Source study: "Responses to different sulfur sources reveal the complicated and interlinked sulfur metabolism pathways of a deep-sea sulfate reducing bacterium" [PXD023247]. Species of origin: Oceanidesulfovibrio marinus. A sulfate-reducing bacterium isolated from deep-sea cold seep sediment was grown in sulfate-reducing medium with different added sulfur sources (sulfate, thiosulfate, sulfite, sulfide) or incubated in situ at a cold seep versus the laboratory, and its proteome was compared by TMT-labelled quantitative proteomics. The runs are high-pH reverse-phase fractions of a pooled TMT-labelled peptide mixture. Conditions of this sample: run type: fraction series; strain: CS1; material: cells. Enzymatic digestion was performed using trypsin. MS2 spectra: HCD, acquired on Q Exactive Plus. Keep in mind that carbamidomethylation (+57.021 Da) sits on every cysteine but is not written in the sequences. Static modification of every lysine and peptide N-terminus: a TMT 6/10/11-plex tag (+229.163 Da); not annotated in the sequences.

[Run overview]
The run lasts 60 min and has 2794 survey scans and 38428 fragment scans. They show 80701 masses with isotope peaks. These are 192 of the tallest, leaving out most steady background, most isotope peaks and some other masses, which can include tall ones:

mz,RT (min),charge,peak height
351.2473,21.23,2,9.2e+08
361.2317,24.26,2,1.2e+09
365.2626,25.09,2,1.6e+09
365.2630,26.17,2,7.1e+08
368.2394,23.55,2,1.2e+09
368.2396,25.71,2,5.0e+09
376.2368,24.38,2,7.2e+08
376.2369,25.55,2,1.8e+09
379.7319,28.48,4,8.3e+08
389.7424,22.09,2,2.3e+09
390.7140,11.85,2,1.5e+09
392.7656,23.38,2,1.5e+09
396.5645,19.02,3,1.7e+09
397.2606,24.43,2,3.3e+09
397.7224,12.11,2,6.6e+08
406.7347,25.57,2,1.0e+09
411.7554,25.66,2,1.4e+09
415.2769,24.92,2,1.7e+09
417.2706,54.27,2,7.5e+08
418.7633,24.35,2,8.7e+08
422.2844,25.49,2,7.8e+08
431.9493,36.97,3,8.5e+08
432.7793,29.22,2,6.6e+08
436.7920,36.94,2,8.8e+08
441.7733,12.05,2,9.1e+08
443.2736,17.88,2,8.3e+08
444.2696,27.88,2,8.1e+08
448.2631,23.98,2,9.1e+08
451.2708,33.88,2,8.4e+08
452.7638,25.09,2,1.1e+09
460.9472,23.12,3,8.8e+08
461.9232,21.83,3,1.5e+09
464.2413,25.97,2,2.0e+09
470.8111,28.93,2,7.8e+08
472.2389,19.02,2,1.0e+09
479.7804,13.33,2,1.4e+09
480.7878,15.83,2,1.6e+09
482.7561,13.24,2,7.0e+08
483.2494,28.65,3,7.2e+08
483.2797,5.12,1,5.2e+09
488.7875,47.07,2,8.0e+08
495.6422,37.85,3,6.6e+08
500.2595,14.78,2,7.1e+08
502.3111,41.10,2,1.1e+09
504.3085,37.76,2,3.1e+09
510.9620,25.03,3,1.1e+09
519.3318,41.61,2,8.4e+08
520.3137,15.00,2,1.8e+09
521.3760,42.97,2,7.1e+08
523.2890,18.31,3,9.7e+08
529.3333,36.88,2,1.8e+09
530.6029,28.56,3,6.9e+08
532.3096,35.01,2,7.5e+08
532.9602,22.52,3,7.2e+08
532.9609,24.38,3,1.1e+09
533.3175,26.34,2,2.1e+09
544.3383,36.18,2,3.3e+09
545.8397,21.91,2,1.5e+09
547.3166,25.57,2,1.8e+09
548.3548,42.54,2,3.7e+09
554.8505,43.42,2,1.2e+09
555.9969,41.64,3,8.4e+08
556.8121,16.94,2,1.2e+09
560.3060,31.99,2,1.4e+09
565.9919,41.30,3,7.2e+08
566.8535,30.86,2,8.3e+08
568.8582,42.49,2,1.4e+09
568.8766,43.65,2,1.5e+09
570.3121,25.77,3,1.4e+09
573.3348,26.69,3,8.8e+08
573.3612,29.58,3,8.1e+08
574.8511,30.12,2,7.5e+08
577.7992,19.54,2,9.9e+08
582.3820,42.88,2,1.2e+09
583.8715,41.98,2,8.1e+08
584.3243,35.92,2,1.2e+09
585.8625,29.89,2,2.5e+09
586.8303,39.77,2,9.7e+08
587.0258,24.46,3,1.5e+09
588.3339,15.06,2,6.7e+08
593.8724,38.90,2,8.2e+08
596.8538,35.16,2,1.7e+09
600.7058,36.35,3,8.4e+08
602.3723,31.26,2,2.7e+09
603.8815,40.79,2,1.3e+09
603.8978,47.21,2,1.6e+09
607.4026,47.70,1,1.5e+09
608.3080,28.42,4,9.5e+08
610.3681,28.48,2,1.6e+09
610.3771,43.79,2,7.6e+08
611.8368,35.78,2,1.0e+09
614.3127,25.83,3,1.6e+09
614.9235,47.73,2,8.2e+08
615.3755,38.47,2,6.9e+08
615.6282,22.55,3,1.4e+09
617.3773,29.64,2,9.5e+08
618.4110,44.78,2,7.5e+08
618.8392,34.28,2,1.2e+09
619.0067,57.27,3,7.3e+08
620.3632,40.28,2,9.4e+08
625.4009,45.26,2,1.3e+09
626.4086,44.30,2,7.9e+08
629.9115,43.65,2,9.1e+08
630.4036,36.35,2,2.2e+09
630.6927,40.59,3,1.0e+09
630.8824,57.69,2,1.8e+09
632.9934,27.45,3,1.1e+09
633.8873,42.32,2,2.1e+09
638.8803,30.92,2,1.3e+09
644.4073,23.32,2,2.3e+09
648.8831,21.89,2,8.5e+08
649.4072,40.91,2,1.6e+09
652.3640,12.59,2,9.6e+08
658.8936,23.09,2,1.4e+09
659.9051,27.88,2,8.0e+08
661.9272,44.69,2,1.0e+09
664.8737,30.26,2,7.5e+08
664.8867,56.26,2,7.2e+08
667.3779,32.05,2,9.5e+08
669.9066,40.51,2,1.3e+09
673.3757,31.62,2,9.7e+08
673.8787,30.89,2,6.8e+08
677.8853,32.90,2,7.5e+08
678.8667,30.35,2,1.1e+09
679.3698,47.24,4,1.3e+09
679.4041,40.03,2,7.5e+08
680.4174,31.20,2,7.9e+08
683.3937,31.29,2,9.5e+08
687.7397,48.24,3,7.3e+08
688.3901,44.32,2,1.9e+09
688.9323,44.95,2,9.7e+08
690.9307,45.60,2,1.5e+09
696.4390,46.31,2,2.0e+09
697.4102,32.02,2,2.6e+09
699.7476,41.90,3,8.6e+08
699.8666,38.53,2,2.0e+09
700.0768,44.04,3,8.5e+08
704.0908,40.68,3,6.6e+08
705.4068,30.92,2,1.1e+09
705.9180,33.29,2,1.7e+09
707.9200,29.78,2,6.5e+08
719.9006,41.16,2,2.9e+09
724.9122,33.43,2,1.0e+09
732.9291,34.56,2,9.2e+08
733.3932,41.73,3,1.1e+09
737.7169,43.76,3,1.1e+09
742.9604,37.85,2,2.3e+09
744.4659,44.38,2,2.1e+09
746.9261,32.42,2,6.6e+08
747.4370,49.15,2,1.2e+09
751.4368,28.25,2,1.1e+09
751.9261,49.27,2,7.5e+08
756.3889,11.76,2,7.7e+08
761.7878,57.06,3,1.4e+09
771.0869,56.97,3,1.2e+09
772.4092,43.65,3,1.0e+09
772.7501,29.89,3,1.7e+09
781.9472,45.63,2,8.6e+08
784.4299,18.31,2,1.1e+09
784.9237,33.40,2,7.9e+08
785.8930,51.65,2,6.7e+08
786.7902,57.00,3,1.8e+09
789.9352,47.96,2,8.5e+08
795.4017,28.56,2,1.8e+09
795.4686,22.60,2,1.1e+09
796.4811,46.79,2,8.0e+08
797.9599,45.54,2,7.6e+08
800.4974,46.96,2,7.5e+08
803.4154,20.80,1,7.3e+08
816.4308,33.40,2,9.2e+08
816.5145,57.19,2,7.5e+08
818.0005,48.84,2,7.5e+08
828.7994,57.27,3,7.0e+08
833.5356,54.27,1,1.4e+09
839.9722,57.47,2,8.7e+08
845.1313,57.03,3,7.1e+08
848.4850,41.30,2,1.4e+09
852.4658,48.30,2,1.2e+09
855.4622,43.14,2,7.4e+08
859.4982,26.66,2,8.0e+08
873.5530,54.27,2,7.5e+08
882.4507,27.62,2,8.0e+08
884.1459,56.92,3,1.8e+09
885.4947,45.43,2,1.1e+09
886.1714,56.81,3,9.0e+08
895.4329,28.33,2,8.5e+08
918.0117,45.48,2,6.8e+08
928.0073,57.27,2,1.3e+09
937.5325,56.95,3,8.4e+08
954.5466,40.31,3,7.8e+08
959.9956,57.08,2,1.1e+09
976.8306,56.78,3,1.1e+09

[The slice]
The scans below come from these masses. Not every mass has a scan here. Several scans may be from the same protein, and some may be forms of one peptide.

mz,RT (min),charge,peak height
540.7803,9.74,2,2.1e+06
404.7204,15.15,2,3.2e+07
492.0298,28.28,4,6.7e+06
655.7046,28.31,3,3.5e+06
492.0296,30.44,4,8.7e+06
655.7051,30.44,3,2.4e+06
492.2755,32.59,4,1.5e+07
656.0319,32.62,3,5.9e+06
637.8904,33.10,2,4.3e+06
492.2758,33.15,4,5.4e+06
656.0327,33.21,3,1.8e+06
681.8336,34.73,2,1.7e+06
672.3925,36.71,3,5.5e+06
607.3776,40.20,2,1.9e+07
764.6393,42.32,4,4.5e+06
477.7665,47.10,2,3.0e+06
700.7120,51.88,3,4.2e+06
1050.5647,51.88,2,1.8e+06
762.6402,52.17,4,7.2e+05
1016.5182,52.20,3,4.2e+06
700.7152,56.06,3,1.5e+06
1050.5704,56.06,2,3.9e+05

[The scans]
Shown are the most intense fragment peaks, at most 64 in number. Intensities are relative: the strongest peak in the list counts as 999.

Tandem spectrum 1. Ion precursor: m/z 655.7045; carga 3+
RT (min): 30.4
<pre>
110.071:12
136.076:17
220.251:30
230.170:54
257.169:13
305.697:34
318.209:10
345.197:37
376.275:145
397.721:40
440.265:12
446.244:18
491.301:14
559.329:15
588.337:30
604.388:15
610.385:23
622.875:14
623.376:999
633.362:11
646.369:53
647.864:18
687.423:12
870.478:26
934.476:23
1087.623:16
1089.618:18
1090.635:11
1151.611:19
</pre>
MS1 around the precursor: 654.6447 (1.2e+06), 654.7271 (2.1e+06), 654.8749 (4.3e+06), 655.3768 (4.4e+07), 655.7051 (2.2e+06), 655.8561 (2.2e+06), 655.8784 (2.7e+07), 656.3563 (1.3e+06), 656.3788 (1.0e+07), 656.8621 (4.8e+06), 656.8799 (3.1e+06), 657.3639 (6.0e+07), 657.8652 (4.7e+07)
Matched peaks: 376.275 [y1], 257.169 [y2(2+)], 610.385 [y3], 305.697 [y3(2+)], 397.721 [b5(2+)], 110.071 [imm H], 136.076 [imm Y], 230.170 [cleaved tag]
Peptide call: VNHVDIYGIDPHK
How sure: 90%

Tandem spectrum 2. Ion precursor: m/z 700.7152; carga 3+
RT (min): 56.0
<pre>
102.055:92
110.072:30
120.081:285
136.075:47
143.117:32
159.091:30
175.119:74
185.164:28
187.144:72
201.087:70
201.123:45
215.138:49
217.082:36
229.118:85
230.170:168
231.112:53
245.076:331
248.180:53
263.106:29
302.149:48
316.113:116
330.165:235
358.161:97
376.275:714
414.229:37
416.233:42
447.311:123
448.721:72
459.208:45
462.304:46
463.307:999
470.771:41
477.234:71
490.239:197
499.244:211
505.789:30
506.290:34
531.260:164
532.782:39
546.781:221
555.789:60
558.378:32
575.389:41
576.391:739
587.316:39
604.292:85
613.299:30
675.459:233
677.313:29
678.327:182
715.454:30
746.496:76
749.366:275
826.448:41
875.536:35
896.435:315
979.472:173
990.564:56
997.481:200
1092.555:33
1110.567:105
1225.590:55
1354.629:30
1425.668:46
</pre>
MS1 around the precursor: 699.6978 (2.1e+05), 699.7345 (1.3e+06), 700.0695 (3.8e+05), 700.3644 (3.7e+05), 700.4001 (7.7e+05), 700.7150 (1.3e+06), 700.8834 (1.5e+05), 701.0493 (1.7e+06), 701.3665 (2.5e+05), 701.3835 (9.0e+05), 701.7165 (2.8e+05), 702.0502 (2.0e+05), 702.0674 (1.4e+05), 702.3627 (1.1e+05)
Matched peaks: 376.275 [y1], 463.307 [y2], 576.391 [y3], 675.459 [y4], 746.496 [y5], 875.536 [y6], 990.564 [y7], 416.233 [b2], 531.260 [b3], 678.327 [b4], 749.366 [b5], 896.435 [b6], 997.481 [b7], 1110.567 [b8], 1225.590 [b9], 1354.629 [b10], 1425.668 [b11], 558.378 [y3-18], 979.472 [b7-18], 1092.555 [b8-18], 187.144 [internal-TI-28], 201.087 [internal-EA], 201.123 [internal-LS], 215.138 [internal-TI], 217.082 [internal-EN(deam)-28], 229.118 [internal-ID], 245.076 [internal-EN(deam)], 316.113 [internal-DEA], 330.165 [internal-TID], 358.161 [internal-IDE], 459.208 [internal-TIDE], 477.234 [internal-FTID], 102.055 [imm E], 120.081 [imm F], 230.170 [cleaved tag]
Peptide call: GEN(deam)FAFTIDEAVLSK
How sure: 99%

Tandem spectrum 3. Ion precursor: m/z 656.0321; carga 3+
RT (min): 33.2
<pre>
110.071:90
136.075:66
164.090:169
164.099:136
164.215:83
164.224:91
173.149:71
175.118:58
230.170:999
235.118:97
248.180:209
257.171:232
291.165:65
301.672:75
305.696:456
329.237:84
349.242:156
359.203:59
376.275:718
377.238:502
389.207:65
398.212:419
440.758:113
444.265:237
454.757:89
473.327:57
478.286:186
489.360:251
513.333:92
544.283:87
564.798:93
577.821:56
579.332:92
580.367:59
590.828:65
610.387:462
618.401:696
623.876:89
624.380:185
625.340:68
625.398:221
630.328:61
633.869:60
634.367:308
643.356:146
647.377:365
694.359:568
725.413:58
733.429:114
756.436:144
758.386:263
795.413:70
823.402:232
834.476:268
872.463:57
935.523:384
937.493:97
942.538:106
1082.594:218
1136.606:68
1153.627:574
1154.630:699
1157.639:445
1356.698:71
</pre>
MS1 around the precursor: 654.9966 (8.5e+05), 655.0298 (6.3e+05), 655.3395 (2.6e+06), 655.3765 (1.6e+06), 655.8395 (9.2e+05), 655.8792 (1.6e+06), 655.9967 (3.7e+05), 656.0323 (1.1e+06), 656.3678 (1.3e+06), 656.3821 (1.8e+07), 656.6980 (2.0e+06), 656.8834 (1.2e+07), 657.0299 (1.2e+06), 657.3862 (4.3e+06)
Compared with scan 1, this peptide measures about 0.98 Da heavier. The peaks in common include that scan's y1, y2(2+), y3 and y3(2+). Shifted by that mass, divided by the ion's charge: that scan's b5(2+) to 398.212.
Matched peaks: 376.275 [y1], 513.333 [y2], 257.171 [y2(2+)], 610.387 [y3], 305.696 [y3(2+)], 725.413 [y4], 329.237 [b1], 444.265 [b2], 291.165 [b3(2+)], 795.413 [b5], 398.212 [b5(2+)], 454.757 [b6(2+)], 564.798 [b8(2+)], 1356.698 [b10], 1154.630 [y8-17], 577.821 [y8-17(2+)], 389.207 [b5-18(2+)], 110.071 [imm H], 136.075 [imm Y], 230.170 [cleaved tag]
Peptide call: VN(deam)HVDIYGIDPHK
How sure: 99%

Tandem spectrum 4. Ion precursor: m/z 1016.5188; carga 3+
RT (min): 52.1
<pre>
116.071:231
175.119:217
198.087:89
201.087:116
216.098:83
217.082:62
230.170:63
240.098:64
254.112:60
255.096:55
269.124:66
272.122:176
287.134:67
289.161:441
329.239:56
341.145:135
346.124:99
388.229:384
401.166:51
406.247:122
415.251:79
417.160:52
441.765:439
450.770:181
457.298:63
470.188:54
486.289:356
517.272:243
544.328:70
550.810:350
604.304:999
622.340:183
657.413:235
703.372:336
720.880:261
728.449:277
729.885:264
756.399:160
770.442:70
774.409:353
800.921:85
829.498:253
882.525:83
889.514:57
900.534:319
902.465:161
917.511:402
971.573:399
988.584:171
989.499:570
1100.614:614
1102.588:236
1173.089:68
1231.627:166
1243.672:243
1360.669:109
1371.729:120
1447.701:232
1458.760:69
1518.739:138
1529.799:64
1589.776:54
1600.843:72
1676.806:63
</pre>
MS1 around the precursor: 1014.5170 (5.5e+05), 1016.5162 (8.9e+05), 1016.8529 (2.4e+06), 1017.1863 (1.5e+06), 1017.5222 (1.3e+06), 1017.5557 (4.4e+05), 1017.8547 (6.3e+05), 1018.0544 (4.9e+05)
Matched peaks: 175.119 [y1], 289.161 [y2], 388.229 [y3], 517.272 [y4], 604.304 [y5], 703.372 [y6], 774.409 [y7], 902.465 [y8], 989.499 [y9], 1102.588 [y10], 1231.627 [y11], 1360.669 [y12], 1447.701 [y13], 1518.739 [y14], 1589.776 [y15], 1676.806 [y16], 329.239 [b1], 457.298 [b2], 544.328 [b3], 657.413 [b4], 728.449 [b5], 829.498 [b6], 900.534 [b7], 971.573 [b8], 1100.614 [b9], 1243.672 [b10], 1371.729 [b11], 1458.760 [b12], 1529.799 [b13], 1600.843 [b14], 756.399 [y7-18], 882.525 [b7-18], 198.087 [internal-QS-18], 201.087 [internal-AE], 216.098 [internal-QS], 217.082 [internal-SE], 254.112 [internal-E(me)Q-18], 269.124 [internal-QSA-18], 272.122 [internal-E(me)Q], 287.134 [internal-QSA], 346.124 [internal-SEE], 401.166 [internal-EE(me)Q], 417.160 [internal-ASEE], 230.170 [cleaved tag]
Peptide call: VQSIATAAEE(me)QSAASEEISQAVSEVNR
How sure: 90%

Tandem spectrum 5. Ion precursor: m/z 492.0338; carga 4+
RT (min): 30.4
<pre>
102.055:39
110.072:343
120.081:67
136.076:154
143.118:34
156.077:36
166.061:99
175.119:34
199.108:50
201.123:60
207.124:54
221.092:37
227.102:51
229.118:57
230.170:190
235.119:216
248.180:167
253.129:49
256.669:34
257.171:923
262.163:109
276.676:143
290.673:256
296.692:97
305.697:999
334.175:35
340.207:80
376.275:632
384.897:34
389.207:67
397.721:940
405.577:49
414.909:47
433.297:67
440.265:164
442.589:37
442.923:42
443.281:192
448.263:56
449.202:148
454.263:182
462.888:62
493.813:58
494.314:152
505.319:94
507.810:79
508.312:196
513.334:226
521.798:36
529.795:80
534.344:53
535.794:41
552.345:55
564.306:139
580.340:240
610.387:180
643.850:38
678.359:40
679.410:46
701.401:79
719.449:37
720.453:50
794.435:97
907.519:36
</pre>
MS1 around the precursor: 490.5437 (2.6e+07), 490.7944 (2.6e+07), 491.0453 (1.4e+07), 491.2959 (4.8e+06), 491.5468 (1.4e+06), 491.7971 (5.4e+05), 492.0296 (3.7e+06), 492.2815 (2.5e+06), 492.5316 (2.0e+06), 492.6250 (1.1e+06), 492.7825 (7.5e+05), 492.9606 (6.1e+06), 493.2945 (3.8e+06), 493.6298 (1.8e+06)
The same neutral mass as scan 1, in a different charge state and at about the same time. Shared peaks include scan 1's b5(2+), y1, y2(2+), y3 and y3(2+).
Matched peaks: 376.275 [y1], 513.334 [y2], 257.171 [y2(2+)], 610.387 [y3], 305.697 [y3(2+)], 448.263 [y6(2+)], 529.795 [y7(2+)], 643.850 [y9(2+)], 443.281 [b2], 580.340 [b3], 290.673 [b3(2+)], 679.410 [b4], 340.207 [b4(2+)], 794.435 [b5], 397.721 [b5(2+)], 907.519 [b6], 454.263 [b6(2+)], 535.794 [b7(2+)], 564.306 [b8(2+)], 678.359 [b10(2+)], 389.207 [b5-17(2+)], 552.345 [a3], 201.123 [internal-DI-28], 207.124 [internal-PH-28], 221.092 [internal-YG], 229.118 [internal-DI], 235.119 [internal-PH], 334.175 [internal-IYG], 449.202 [internal-DIYG], 110.072 [imm H], 136.076 [imm Y], 230.170 [cleaved tag]
Peptide call: VNHVDIYGIDPHK
How sure: 90%

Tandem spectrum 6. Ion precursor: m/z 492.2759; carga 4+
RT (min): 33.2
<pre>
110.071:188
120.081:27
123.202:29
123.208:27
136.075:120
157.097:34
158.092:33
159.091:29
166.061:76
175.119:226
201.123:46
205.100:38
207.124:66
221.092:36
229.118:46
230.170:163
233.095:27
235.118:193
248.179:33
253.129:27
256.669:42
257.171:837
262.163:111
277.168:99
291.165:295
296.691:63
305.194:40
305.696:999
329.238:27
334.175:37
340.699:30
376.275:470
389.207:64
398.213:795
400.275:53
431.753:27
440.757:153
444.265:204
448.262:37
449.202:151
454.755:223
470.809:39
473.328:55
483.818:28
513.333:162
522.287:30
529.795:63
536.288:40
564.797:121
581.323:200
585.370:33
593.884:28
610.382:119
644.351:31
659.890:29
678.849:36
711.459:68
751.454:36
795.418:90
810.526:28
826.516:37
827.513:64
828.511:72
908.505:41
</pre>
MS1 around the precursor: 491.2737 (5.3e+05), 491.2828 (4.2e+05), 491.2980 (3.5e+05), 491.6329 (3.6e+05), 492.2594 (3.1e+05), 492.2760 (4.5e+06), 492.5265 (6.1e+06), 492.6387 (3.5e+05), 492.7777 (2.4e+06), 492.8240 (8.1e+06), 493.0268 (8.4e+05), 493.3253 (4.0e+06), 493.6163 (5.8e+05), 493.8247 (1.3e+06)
Same neutral mass as scan 3, in a different charge state and at about the same time. Recurring here: scan 3's b5(2+), b6(2+), b8(2+), y1, y2, y2(2+), y3 and y3(2+).
Matched peaks: 376.275 [y1], 513.333 [y2], 257.171 [y2(2+)], 610.382 [y3], 305.696 [y3(2+)], 448.262 [y6(2+)], 529.795 [y7(2+)], 329.238 [b1], 444.265 [b2], 581.323 [b3], 291.165 [b3(2+)], 340.699 [b4(2+)], 795.418 [b5], 398.213 [b5(2+)], 908.505 [b6], 454.755 [b6(2+)], 536.288 [b7(2+)], 564.797 [b8(2+)], 678.849 [b10(2+)], 389.207 [b5-18(2+)], 201.123 [internal-DI-28], 207.124 [internal-PH-28], 221.092 [internal-YG], 229.118 [internal-DI], 235.118 [internal-PH], 334.175 [internal-IYG], 449.202 [internal-DIYG], 110.071 [imm H], 136.075 [imm Y], 230.170 [cleaved tag]
Peptide call: VN(deam)HVDIYGIDPHK
How sure: 99%

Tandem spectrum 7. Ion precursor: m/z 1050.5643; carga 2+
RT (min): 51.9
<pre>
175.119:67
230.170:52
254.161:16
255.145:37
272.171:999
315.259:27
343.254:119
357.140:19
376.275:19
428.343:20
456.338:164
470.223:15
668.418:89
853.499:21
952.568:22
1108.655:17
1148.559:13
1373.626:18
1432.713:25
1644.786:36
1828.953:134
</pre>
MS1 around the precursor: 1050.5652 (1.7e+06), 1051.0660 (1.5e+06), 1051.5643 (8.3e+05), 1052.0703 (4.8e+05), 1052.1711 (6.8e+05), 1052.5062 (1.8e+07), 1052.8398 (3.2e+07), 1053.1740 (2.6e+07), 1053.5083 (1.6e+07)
Matched peaks: 175.119 [y1], 272.171 [y2], 1148.559 [y10], 1432.713 [y13], 1644.786 [y15], 343.254 [b1], 456.338 [b2], 668.418 [b4], 853.499 [b6], 952.568 [b7], 1108.655 [b9], 1828.953 [b15], 254.161 [y2-18], 255.145 [y2-17], 315.259 [a1], 428.343 [a2], 230.170 [cleaved tag]
Peptide call: LLPDGQVGVSFEELDPR
How sure: 99%

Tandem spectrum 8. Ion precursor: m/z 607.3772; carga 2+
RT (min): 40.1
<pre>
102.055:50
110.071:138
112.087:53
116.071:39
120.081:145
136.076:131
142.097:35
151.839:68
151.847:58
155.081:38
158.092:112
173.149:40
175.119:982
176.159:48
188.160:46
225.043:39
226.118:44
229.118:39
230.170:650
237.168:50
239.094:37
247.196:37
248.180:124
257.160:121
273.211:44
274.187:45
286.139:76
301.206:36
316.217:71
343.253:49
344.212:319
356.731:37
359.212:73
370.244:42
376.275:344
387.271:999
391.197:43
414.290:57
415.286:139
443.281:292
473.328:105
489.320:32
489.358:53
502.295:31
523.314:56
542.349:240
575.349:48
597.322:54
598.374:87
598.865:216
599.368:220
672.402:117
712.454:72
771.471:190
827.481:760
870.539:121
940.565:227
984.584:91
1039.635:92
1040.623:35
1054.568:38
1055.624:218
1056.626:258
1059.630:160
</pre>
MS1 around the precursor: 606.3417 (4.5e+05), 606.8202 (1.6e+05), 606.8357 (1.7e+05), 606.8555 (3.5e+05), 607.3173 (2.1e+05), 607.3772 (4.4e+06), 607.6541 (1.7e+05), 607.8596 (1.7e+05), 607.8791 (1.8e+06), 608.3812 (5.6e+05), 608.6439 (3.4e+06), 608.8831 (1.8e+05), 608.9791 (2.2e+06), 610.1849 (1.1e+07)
Matched peaks: 175.119 [y1], 274.187 [y2], 387.271 [y3], 502.295 [y4], 672.402 [y6], 771.471 [y7], 870.539 [y8], 344.212 [b1], 443.281 [b2], 542.349 [b3], 599.368 [b4], 712.454 [b5], 827.481 [b6], 940.565 [b7], 1039.635 [b8], 158.092 [y1-17], 257.160 [y2-17], 370.244 [y3-17], 316.217 [a1], 415.286 [a2], 598.374 [precursor-18(2+)], 598.865 [precursor-17(2+)], 229.118 [internal-LD], 286.139 [internal-GLD], 112.087 [imm R-17], 230.170 [cleaved tag]
Peptide call: NVVGLDLVR
How sure: 99%

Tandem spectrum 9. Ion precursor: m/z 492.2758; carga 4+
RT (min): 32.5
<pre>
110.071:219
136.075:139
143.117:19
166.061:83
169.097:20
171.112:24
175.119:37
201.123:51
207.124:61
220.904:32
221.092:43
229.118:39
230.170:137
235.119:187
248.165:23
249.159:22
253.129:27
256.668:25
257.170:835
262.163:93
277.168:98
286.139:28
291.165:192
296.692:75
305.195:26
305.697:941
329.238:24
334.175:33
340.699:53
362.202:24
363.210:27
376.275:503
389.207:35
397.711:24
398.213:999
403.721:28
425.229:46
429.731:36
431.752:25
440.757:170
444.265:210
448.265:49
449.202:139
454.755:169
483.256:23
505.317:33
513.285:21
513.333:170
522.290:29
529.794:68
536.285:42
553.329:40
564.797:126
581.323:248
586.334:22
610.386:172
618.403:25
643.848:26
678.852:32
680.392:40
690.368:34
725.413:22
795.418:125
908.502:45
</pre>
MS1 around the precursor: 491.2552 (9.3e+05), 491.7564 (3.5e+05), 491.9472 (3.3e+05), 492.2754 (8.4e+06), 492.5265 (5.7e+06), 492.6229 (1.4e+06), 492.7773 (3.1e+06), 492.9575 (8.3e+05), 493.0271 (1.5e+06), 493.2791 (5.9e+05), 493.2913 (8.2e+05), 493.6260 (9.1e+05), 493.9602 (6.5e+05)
The same neutral mass as scan 3, at another charge. Shared peaks include that scan's b6(2+), b8(2+), y1, y2, y2(2+), y3, y3(2+) and y4.
Matched peaks: 376.275 [y1], 513.333 [y2], 257.170 [y2(2+)], 610.386 [y3], 305.697 [y3(2+)], 725.413 [y4], 363.210 [y4(2+)], 448.265 [y6(2+)], 529.794 [y7(2+)], 586.334 [y8(2+)], 643.848 [y9(2+)], 329.238 [b1], 444.265 [b2], 581.323 [b3], 291.165 [b3(2+)], 680.392 [b4], 340.699 [b4(2+)], 795.418 [b5], 398.213 [b5(2+)], 908.502 [b6], 454.755 [b6(2+)], 536.285 [b7(2+)], 564.797 [b8(2+)], 678.852 [b10(2+)], 389.207 [b5-18(2+)], 553.329 [a3], 143.117 [internal-GI-28], 171.112 [internal-GI], 201.123 [internal-DI-28], 207.124 [internal-PH-28], 221.092 [internal-YG], 229.118 [internal-DI], 235.119 [internal-PH], 286.139 [internal-GID], 334.175 [internal-IYG], 449.202 [internal-DIYG], 110.071 [imm H], 136.075 [imm Y], 230.170 [cleaved tag]
Peptide call: VN(deam)HVDIYGIDPHK
How sure: 99%

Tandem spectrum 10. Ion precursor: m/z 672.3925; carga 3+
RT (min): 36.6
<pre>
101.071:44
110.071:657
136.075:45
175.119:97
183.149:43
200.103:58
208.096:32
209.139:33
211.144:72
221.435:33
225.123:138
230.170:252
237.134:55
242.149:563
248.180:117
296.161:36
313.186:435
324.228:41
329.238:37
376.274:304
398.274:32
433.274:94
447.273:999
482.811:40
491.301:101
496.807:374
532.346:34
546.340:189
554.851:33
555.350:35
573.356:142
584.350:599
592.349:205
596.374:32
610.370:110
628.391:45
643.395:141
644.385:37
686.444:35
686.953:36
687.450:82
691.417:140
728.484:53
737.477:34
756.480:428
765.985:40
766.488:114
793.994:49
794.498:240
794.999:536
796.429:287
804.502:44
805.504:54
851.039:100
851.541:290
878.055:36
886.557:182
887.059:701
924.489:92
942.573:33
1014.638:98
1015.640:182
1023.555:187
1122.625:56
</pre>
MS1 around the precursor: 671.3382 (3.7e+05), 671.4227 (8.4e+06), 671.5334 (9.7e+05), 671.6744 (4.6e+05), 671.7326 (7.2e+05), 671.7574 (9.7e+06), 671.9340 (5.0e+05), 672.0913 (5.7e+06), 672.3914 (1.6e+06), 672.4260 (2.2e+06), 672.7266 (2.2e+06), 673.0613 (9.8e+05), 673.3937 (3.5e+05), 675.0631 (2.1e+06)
Matched peaks: 175.119 [y1], 584.350 [y6], 796.429 [y8], 924.489 [y9], 1023.555 [y10], 1122.625 [y11], 643.395 [b5], 756.480 [b6], 447.273 [b7(2+)], 496.807 [b8(2+)], 546.340 [b9(2+)], 610.370 [b10(2+)], 728.484 [a6], 209.139 [internal-HV-28], 237.134 [internal-HV], 242.149 [internal-AAV], 313.186 [internal-AAVA], 101.071 [imm Q], 110.071 [imm H], 230.170 [cleaved tag]
Peptide call: GIVSGIHVVQPDPAAVAR
How sure: 90%

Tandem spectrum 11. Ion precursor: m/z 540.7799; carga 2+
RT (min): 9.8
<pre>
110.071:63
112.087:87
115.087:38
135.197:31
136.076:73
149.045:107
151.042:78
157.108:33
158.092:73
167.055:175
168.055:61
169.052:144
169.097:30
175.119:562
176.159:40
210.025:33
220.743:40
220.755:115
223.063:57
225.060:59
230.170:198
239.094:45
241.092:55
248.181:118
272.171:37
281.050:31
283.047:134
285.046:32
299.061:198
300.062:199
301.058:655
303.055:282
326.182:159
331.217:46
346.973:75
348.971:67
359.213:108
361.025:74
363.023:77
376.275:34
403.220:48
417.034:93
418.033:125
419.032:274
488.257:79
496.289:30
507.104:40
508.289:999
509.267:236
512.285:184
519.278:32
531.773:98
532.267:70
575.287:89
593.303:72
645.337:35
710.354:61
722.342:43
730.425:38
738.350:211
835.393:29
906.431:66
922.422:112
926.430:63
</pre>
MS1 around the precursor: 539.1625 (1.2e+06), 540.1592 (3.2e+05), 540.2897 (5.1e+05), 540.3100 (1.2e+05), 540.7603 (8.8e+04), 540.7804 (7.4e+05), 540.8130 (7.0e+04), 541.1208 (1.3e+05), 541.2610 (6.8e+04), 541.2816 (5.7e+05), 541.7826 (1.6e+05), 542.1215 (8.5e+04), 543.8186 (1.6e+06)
Matched peaks: 175.119 [y1], 593.303 [y5], 722.342 [y6], 359.213 [b1], 488.257 [b2], 575.287 [b3], 738.350 [b4], 906.431 [b6], 157.108 [y1-18], 158.092 [y1-17], 326.182 [y3-17], 331.217 [a1], 710.354 [a4], 531.773 [precursor-18(2+)], 532.267 [precursor-17(2+)], 112.087 [imm R-17], 136.076 [imm Y], 230.170 [cleaved tag]
Peptide call: EESYPAR
How sure: 99%

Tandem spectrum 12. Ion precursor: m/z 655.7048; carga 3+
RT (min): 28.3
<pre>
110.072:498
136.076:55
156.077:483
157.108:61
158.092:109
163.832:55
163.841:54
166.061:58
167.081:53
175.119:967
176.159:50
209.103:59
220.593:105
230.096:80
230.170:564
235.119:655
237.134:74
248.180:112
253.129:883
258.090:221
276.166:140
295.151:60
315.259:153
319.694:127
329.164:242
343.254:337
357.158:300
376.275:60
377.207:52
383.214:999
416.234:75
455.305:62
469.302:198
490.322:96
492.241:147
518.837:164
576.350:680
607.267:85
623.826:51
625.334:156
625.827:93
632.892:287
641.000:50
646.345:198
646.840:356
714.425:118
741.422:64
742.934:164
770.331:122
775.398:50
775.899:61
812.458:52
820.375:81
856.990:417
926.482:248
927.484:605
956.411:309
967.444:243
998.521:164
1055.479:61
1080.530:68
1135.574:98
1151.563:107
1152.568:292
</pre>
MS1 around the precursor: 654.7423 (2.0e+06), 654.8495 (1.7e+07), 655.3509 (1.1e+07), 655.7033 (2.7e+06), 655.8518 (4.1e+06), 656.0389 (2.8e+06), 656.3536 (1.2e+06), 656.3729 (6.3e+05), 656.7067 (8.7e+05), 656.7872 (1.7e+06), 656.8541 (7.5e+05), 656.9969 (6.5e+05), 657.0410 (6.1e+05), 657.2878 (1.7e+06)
Matched peaks: 156.077 [y1], 253.129 [y2], 469.302 [b4(2+)], 518.837 [b5(2+)], 576.350 [b6(2+)], 632.892 [b7(2+)], 714.425 [b8(2+)], 742.934 [b9(2+)], 856.990 [b11(2+)], 235.119 [y2-18], 110.072 [imm H], 136.076 [imm Y], 230.170 [cleaved tag]
Peptide call: KVNHVDIYGIDPH
How sure: 99%

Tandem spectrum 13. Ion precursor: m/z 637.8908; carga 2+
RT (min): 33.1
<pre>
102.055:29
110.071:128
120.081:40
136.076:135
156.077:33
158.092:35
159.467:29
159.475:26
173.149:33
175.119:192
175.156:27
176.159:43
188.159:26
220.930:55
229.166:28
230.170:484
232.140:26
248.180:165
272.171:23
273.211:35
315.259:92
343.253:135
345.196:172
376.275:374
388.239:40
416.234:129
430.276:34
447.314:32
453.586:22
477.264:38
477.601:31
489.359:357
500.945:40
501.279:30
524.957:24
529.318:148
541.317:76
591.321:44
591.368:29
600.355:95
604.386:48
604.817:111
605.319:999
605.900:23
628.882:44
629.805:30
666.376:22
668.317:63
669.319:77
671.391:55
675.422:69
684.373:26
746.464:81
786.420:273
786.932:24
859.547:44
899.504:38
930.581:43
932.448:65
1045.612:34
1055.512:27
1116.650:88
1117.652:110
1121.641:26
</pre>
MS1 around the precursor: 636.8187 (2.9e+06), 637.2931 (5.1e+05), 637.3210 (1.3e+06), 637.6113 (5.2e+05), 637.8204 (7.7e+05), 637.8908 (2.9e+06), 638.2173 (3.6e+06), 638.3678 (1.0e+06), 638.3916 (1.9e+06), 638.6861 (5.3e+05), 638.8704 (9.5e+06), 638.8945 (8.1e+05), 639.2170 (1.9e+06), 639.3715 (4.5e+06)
Matched peaks: 376.275 [y1], 489.359 [y2], 604.386 [y3], 675.422 [y4], 746.464 [y5], 859.547 [y6], 430.276 [y6(2+)], 930.581 [y7], 345.196 [b1], 416.234 [b2], 529.318 [b3], 600.355 [b4], 671.391 [b5], 786.420 [b6], 899.504 [b7], 388.239 [a2], 628.882 [precursor-18(2+)], 230.170 [cleaved tag]
Peptide call: DALAADLK
How sure: 99%

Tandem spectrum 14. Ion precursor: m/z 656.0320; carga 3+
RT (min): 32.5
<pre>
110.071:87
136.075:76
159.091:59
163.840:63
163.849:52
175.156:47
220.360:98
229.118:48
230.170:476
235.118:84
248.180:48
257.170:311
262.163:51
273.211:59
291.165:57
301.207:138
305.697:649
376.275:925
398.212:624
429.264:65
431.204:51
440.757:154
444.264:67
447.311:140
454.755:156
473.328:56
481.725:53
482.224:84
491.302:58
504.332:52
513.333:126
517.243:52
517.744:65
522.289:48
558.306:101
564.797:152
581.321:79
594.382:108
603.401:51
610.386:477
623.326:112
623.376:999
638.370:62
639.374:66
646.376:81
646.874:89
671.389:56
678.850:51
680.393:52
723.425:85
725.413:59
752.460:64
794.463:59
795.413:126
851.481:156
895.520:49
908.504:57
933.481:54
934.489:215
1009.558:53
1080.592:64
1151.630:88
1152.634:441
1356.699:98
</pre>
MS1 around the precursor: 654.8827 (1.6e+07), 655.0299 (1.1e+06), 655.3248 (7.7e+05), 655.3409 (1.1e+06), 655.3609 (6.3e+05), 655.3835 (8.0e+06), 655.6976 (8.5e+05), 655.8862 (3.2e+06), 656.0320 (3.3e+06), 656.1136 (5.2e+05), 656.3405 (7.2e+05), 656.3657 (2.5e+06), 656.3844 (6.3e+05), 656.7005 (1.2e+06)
Same neutral mass as scan 9, at another charge and at about the same time. The peaks in common include scan 9's b8(2+), b10(2+), y1, y2, y2(2+), y3, y3(2+) and y4.
Matched peaks: 376.275 [y1], 513.333 [y2], 257.170 [y2(2+)], 610.386 [y3], 305.697 [y3(2+)], 725.413 [y4], 895.520 [y6], 444.264 [b2], 581.321 [b3], 291.165 [b3(2+)], 680.393 [b4], 795.413 [b5], 398.212 [b5(2+)], 908.504 [b6], 454.755 [b6(2+)], 564.797 [b8(2+)], 1356.699 [b10], 678.850 [b10(2+)], 229.118 [internal-DI], 235.118 [internal-PH], 110.071 [imm H], 136.075 [imm Y], 230.170 [cleaved tag]
Peptide call: VN(deam)HVDIYGIDPHK
How sure: 98%

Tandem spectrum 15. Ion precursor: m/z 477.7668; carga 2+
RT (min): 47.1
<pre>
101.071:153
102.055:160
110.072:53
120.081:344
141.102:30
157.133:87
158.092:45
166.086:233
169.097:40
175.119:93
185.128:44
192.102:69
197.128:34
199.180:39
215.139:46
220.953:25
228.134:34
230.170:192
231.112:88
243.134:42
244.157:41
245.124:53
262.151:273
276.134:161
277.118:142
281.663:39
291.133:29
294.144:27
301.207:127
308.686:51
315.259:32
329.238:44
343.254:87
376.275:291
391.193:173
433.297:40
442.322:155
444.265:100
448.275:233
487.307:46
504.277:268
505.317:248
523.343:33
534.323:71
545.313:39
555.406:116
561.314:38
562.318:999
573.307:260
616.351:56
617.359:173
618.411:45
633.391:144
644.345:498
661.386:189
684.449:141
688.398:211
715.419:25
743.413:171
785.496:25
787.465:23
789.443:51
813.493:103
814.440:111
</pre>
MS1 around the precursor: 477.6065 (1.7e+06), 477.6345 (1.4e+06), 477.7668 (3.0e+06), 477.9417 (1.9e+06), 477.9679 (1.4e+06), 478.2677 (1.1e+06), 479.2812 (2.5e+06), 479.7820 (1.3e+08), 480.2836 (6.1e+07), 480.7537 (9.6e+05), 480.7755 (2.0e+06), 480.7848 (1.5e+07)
Matched peaks: nothing assigned
Peptide call: not identified
Seems to contain ions of: VDEAVALLESR [z=3] - 175.119 [y1], 262.151 [y2], 391.193 [y3], 444.265 [b2], 504.277 [y4], 573.307 [b3], 617.359 [y5], 644.345 [b4], 688.398 [y6], 743.413 [b5], 787.465 [y7]

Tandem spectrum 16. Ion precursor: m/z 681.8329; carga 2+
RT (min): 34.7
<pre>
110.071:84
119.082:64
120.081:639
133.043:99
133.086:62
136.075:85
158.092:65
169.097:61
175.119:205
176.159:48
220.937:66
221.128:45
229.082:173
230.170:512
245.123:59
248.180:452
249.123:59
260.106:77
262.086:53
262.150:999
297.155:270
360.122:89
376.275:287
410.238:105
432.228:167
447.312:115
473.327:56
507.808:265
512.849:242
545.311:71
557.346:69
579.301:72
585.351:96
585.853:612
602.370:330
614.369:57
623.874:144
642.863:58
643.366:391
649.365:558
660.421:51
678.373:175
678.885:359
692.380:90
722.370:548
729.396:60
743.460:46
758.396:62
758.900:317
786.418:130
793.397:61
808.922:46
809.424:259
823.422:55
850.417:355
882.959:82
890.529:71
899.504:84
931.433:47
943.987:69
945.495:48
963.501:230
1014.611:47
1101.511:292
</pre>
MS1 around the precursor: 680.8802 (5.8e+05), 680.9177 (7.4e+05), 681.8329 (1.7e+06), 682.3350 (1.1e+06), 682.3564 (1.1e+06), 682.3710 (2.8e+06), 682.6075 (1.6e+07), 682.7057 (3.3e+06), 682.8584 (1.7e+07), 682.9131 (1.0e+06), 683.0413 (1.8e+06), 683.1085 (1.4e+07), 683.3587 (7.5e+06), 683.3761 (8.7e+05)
Matched peaks: nothing assigned
Peptide call: unassigned

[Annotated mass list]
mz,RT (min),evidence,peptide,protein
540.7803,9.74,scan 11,EESYPAR,PilZ domain-containing protein (A0A6P1ZEU0)
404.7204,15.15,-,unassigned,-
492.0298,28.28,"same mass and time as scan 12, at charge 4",KVNHVDIYGIDPH,rplY
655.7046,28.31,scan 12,KVNHVDIYGIDPH,rplY
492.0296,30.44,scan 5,VNHVDIYGIDPHK,rplY
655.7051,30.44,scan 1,VNHVDIYGIDPHK,rplY
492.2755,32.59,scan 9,VN(deam)HVDIYGIDPHK,rplY
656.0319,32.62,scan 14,VN(deam)HVDIYGIDPHK,rplY
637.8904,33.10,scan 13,DALAADLK,FAD-binding protein (A0A6P1ZKQ7)
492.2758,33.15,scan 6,VN(deam)HVDIYGIDPHK,rplY
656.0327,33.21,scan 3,VN(deam)HVDIYGIDPHK,rplY
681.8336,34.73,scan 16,unassigned,-
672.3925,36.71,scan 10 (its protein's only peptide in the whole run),GIVSGIHVVQPDPAAVAR,"2,4-dihydroxyhept-2-ene-1,7-dioic acid aldolase (A0ABX6NEP1) (rests on one peptide)"
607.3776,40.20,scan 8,NVVGLDLVR,FAD-binding protein (A0A6P1ZKQ7)
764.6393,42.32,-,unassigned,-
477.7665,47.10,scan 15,unassigned,-
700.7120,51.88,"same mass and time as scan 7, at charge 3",LLPDGQVGVSFEELDPR,PilZ domain-containing protein (A0A6P1ZEU0)
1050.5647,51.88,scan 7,LLPDGQVGVSFEELDPR,PilZ domain-containing protein (A0A6P1ZEU0)
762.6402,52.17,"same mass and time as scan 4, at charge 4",VQSIATAAEE(me)QSAASEEISQAVSEVNR,HAMP domain-containing protein (A0ABX6NGQ5)
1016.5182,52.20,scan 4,VQSIATAAEE(me)QSAASEEISQAVSEVNR,HAMP domain-containing protein (A0ABX6NGQ5)
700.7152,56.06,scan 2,GEN(deam)FAFTIDEAVLSK,rplY
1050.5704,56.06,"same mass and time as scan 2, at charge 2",GEN(deam)FAFTIDEAVLSK,rplY

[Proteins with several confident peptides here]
- Scans 1, 2, 3, 5, 6, 9, 12 and 14: 3 peptides of Large ribosomal subunit protein bL25 (rplY, A0A6P1ZMI1). These scans cover residues 39-53 and 92-105 of its 218 residues.
- Scans 7 and 11: 2 peptides of PilZ domain-containing protein (DQK91_13280, A0A6P1ZEU0). These scans cover residues 33-39 and 83-99 of its 131 residues.
- Scans 8 and 13: 2 peptides of FAD-binding protein (DQK91_00165, A0A6P1ZKQ7). These scans cover residues 193-201 and 293-300 of its 465 residues.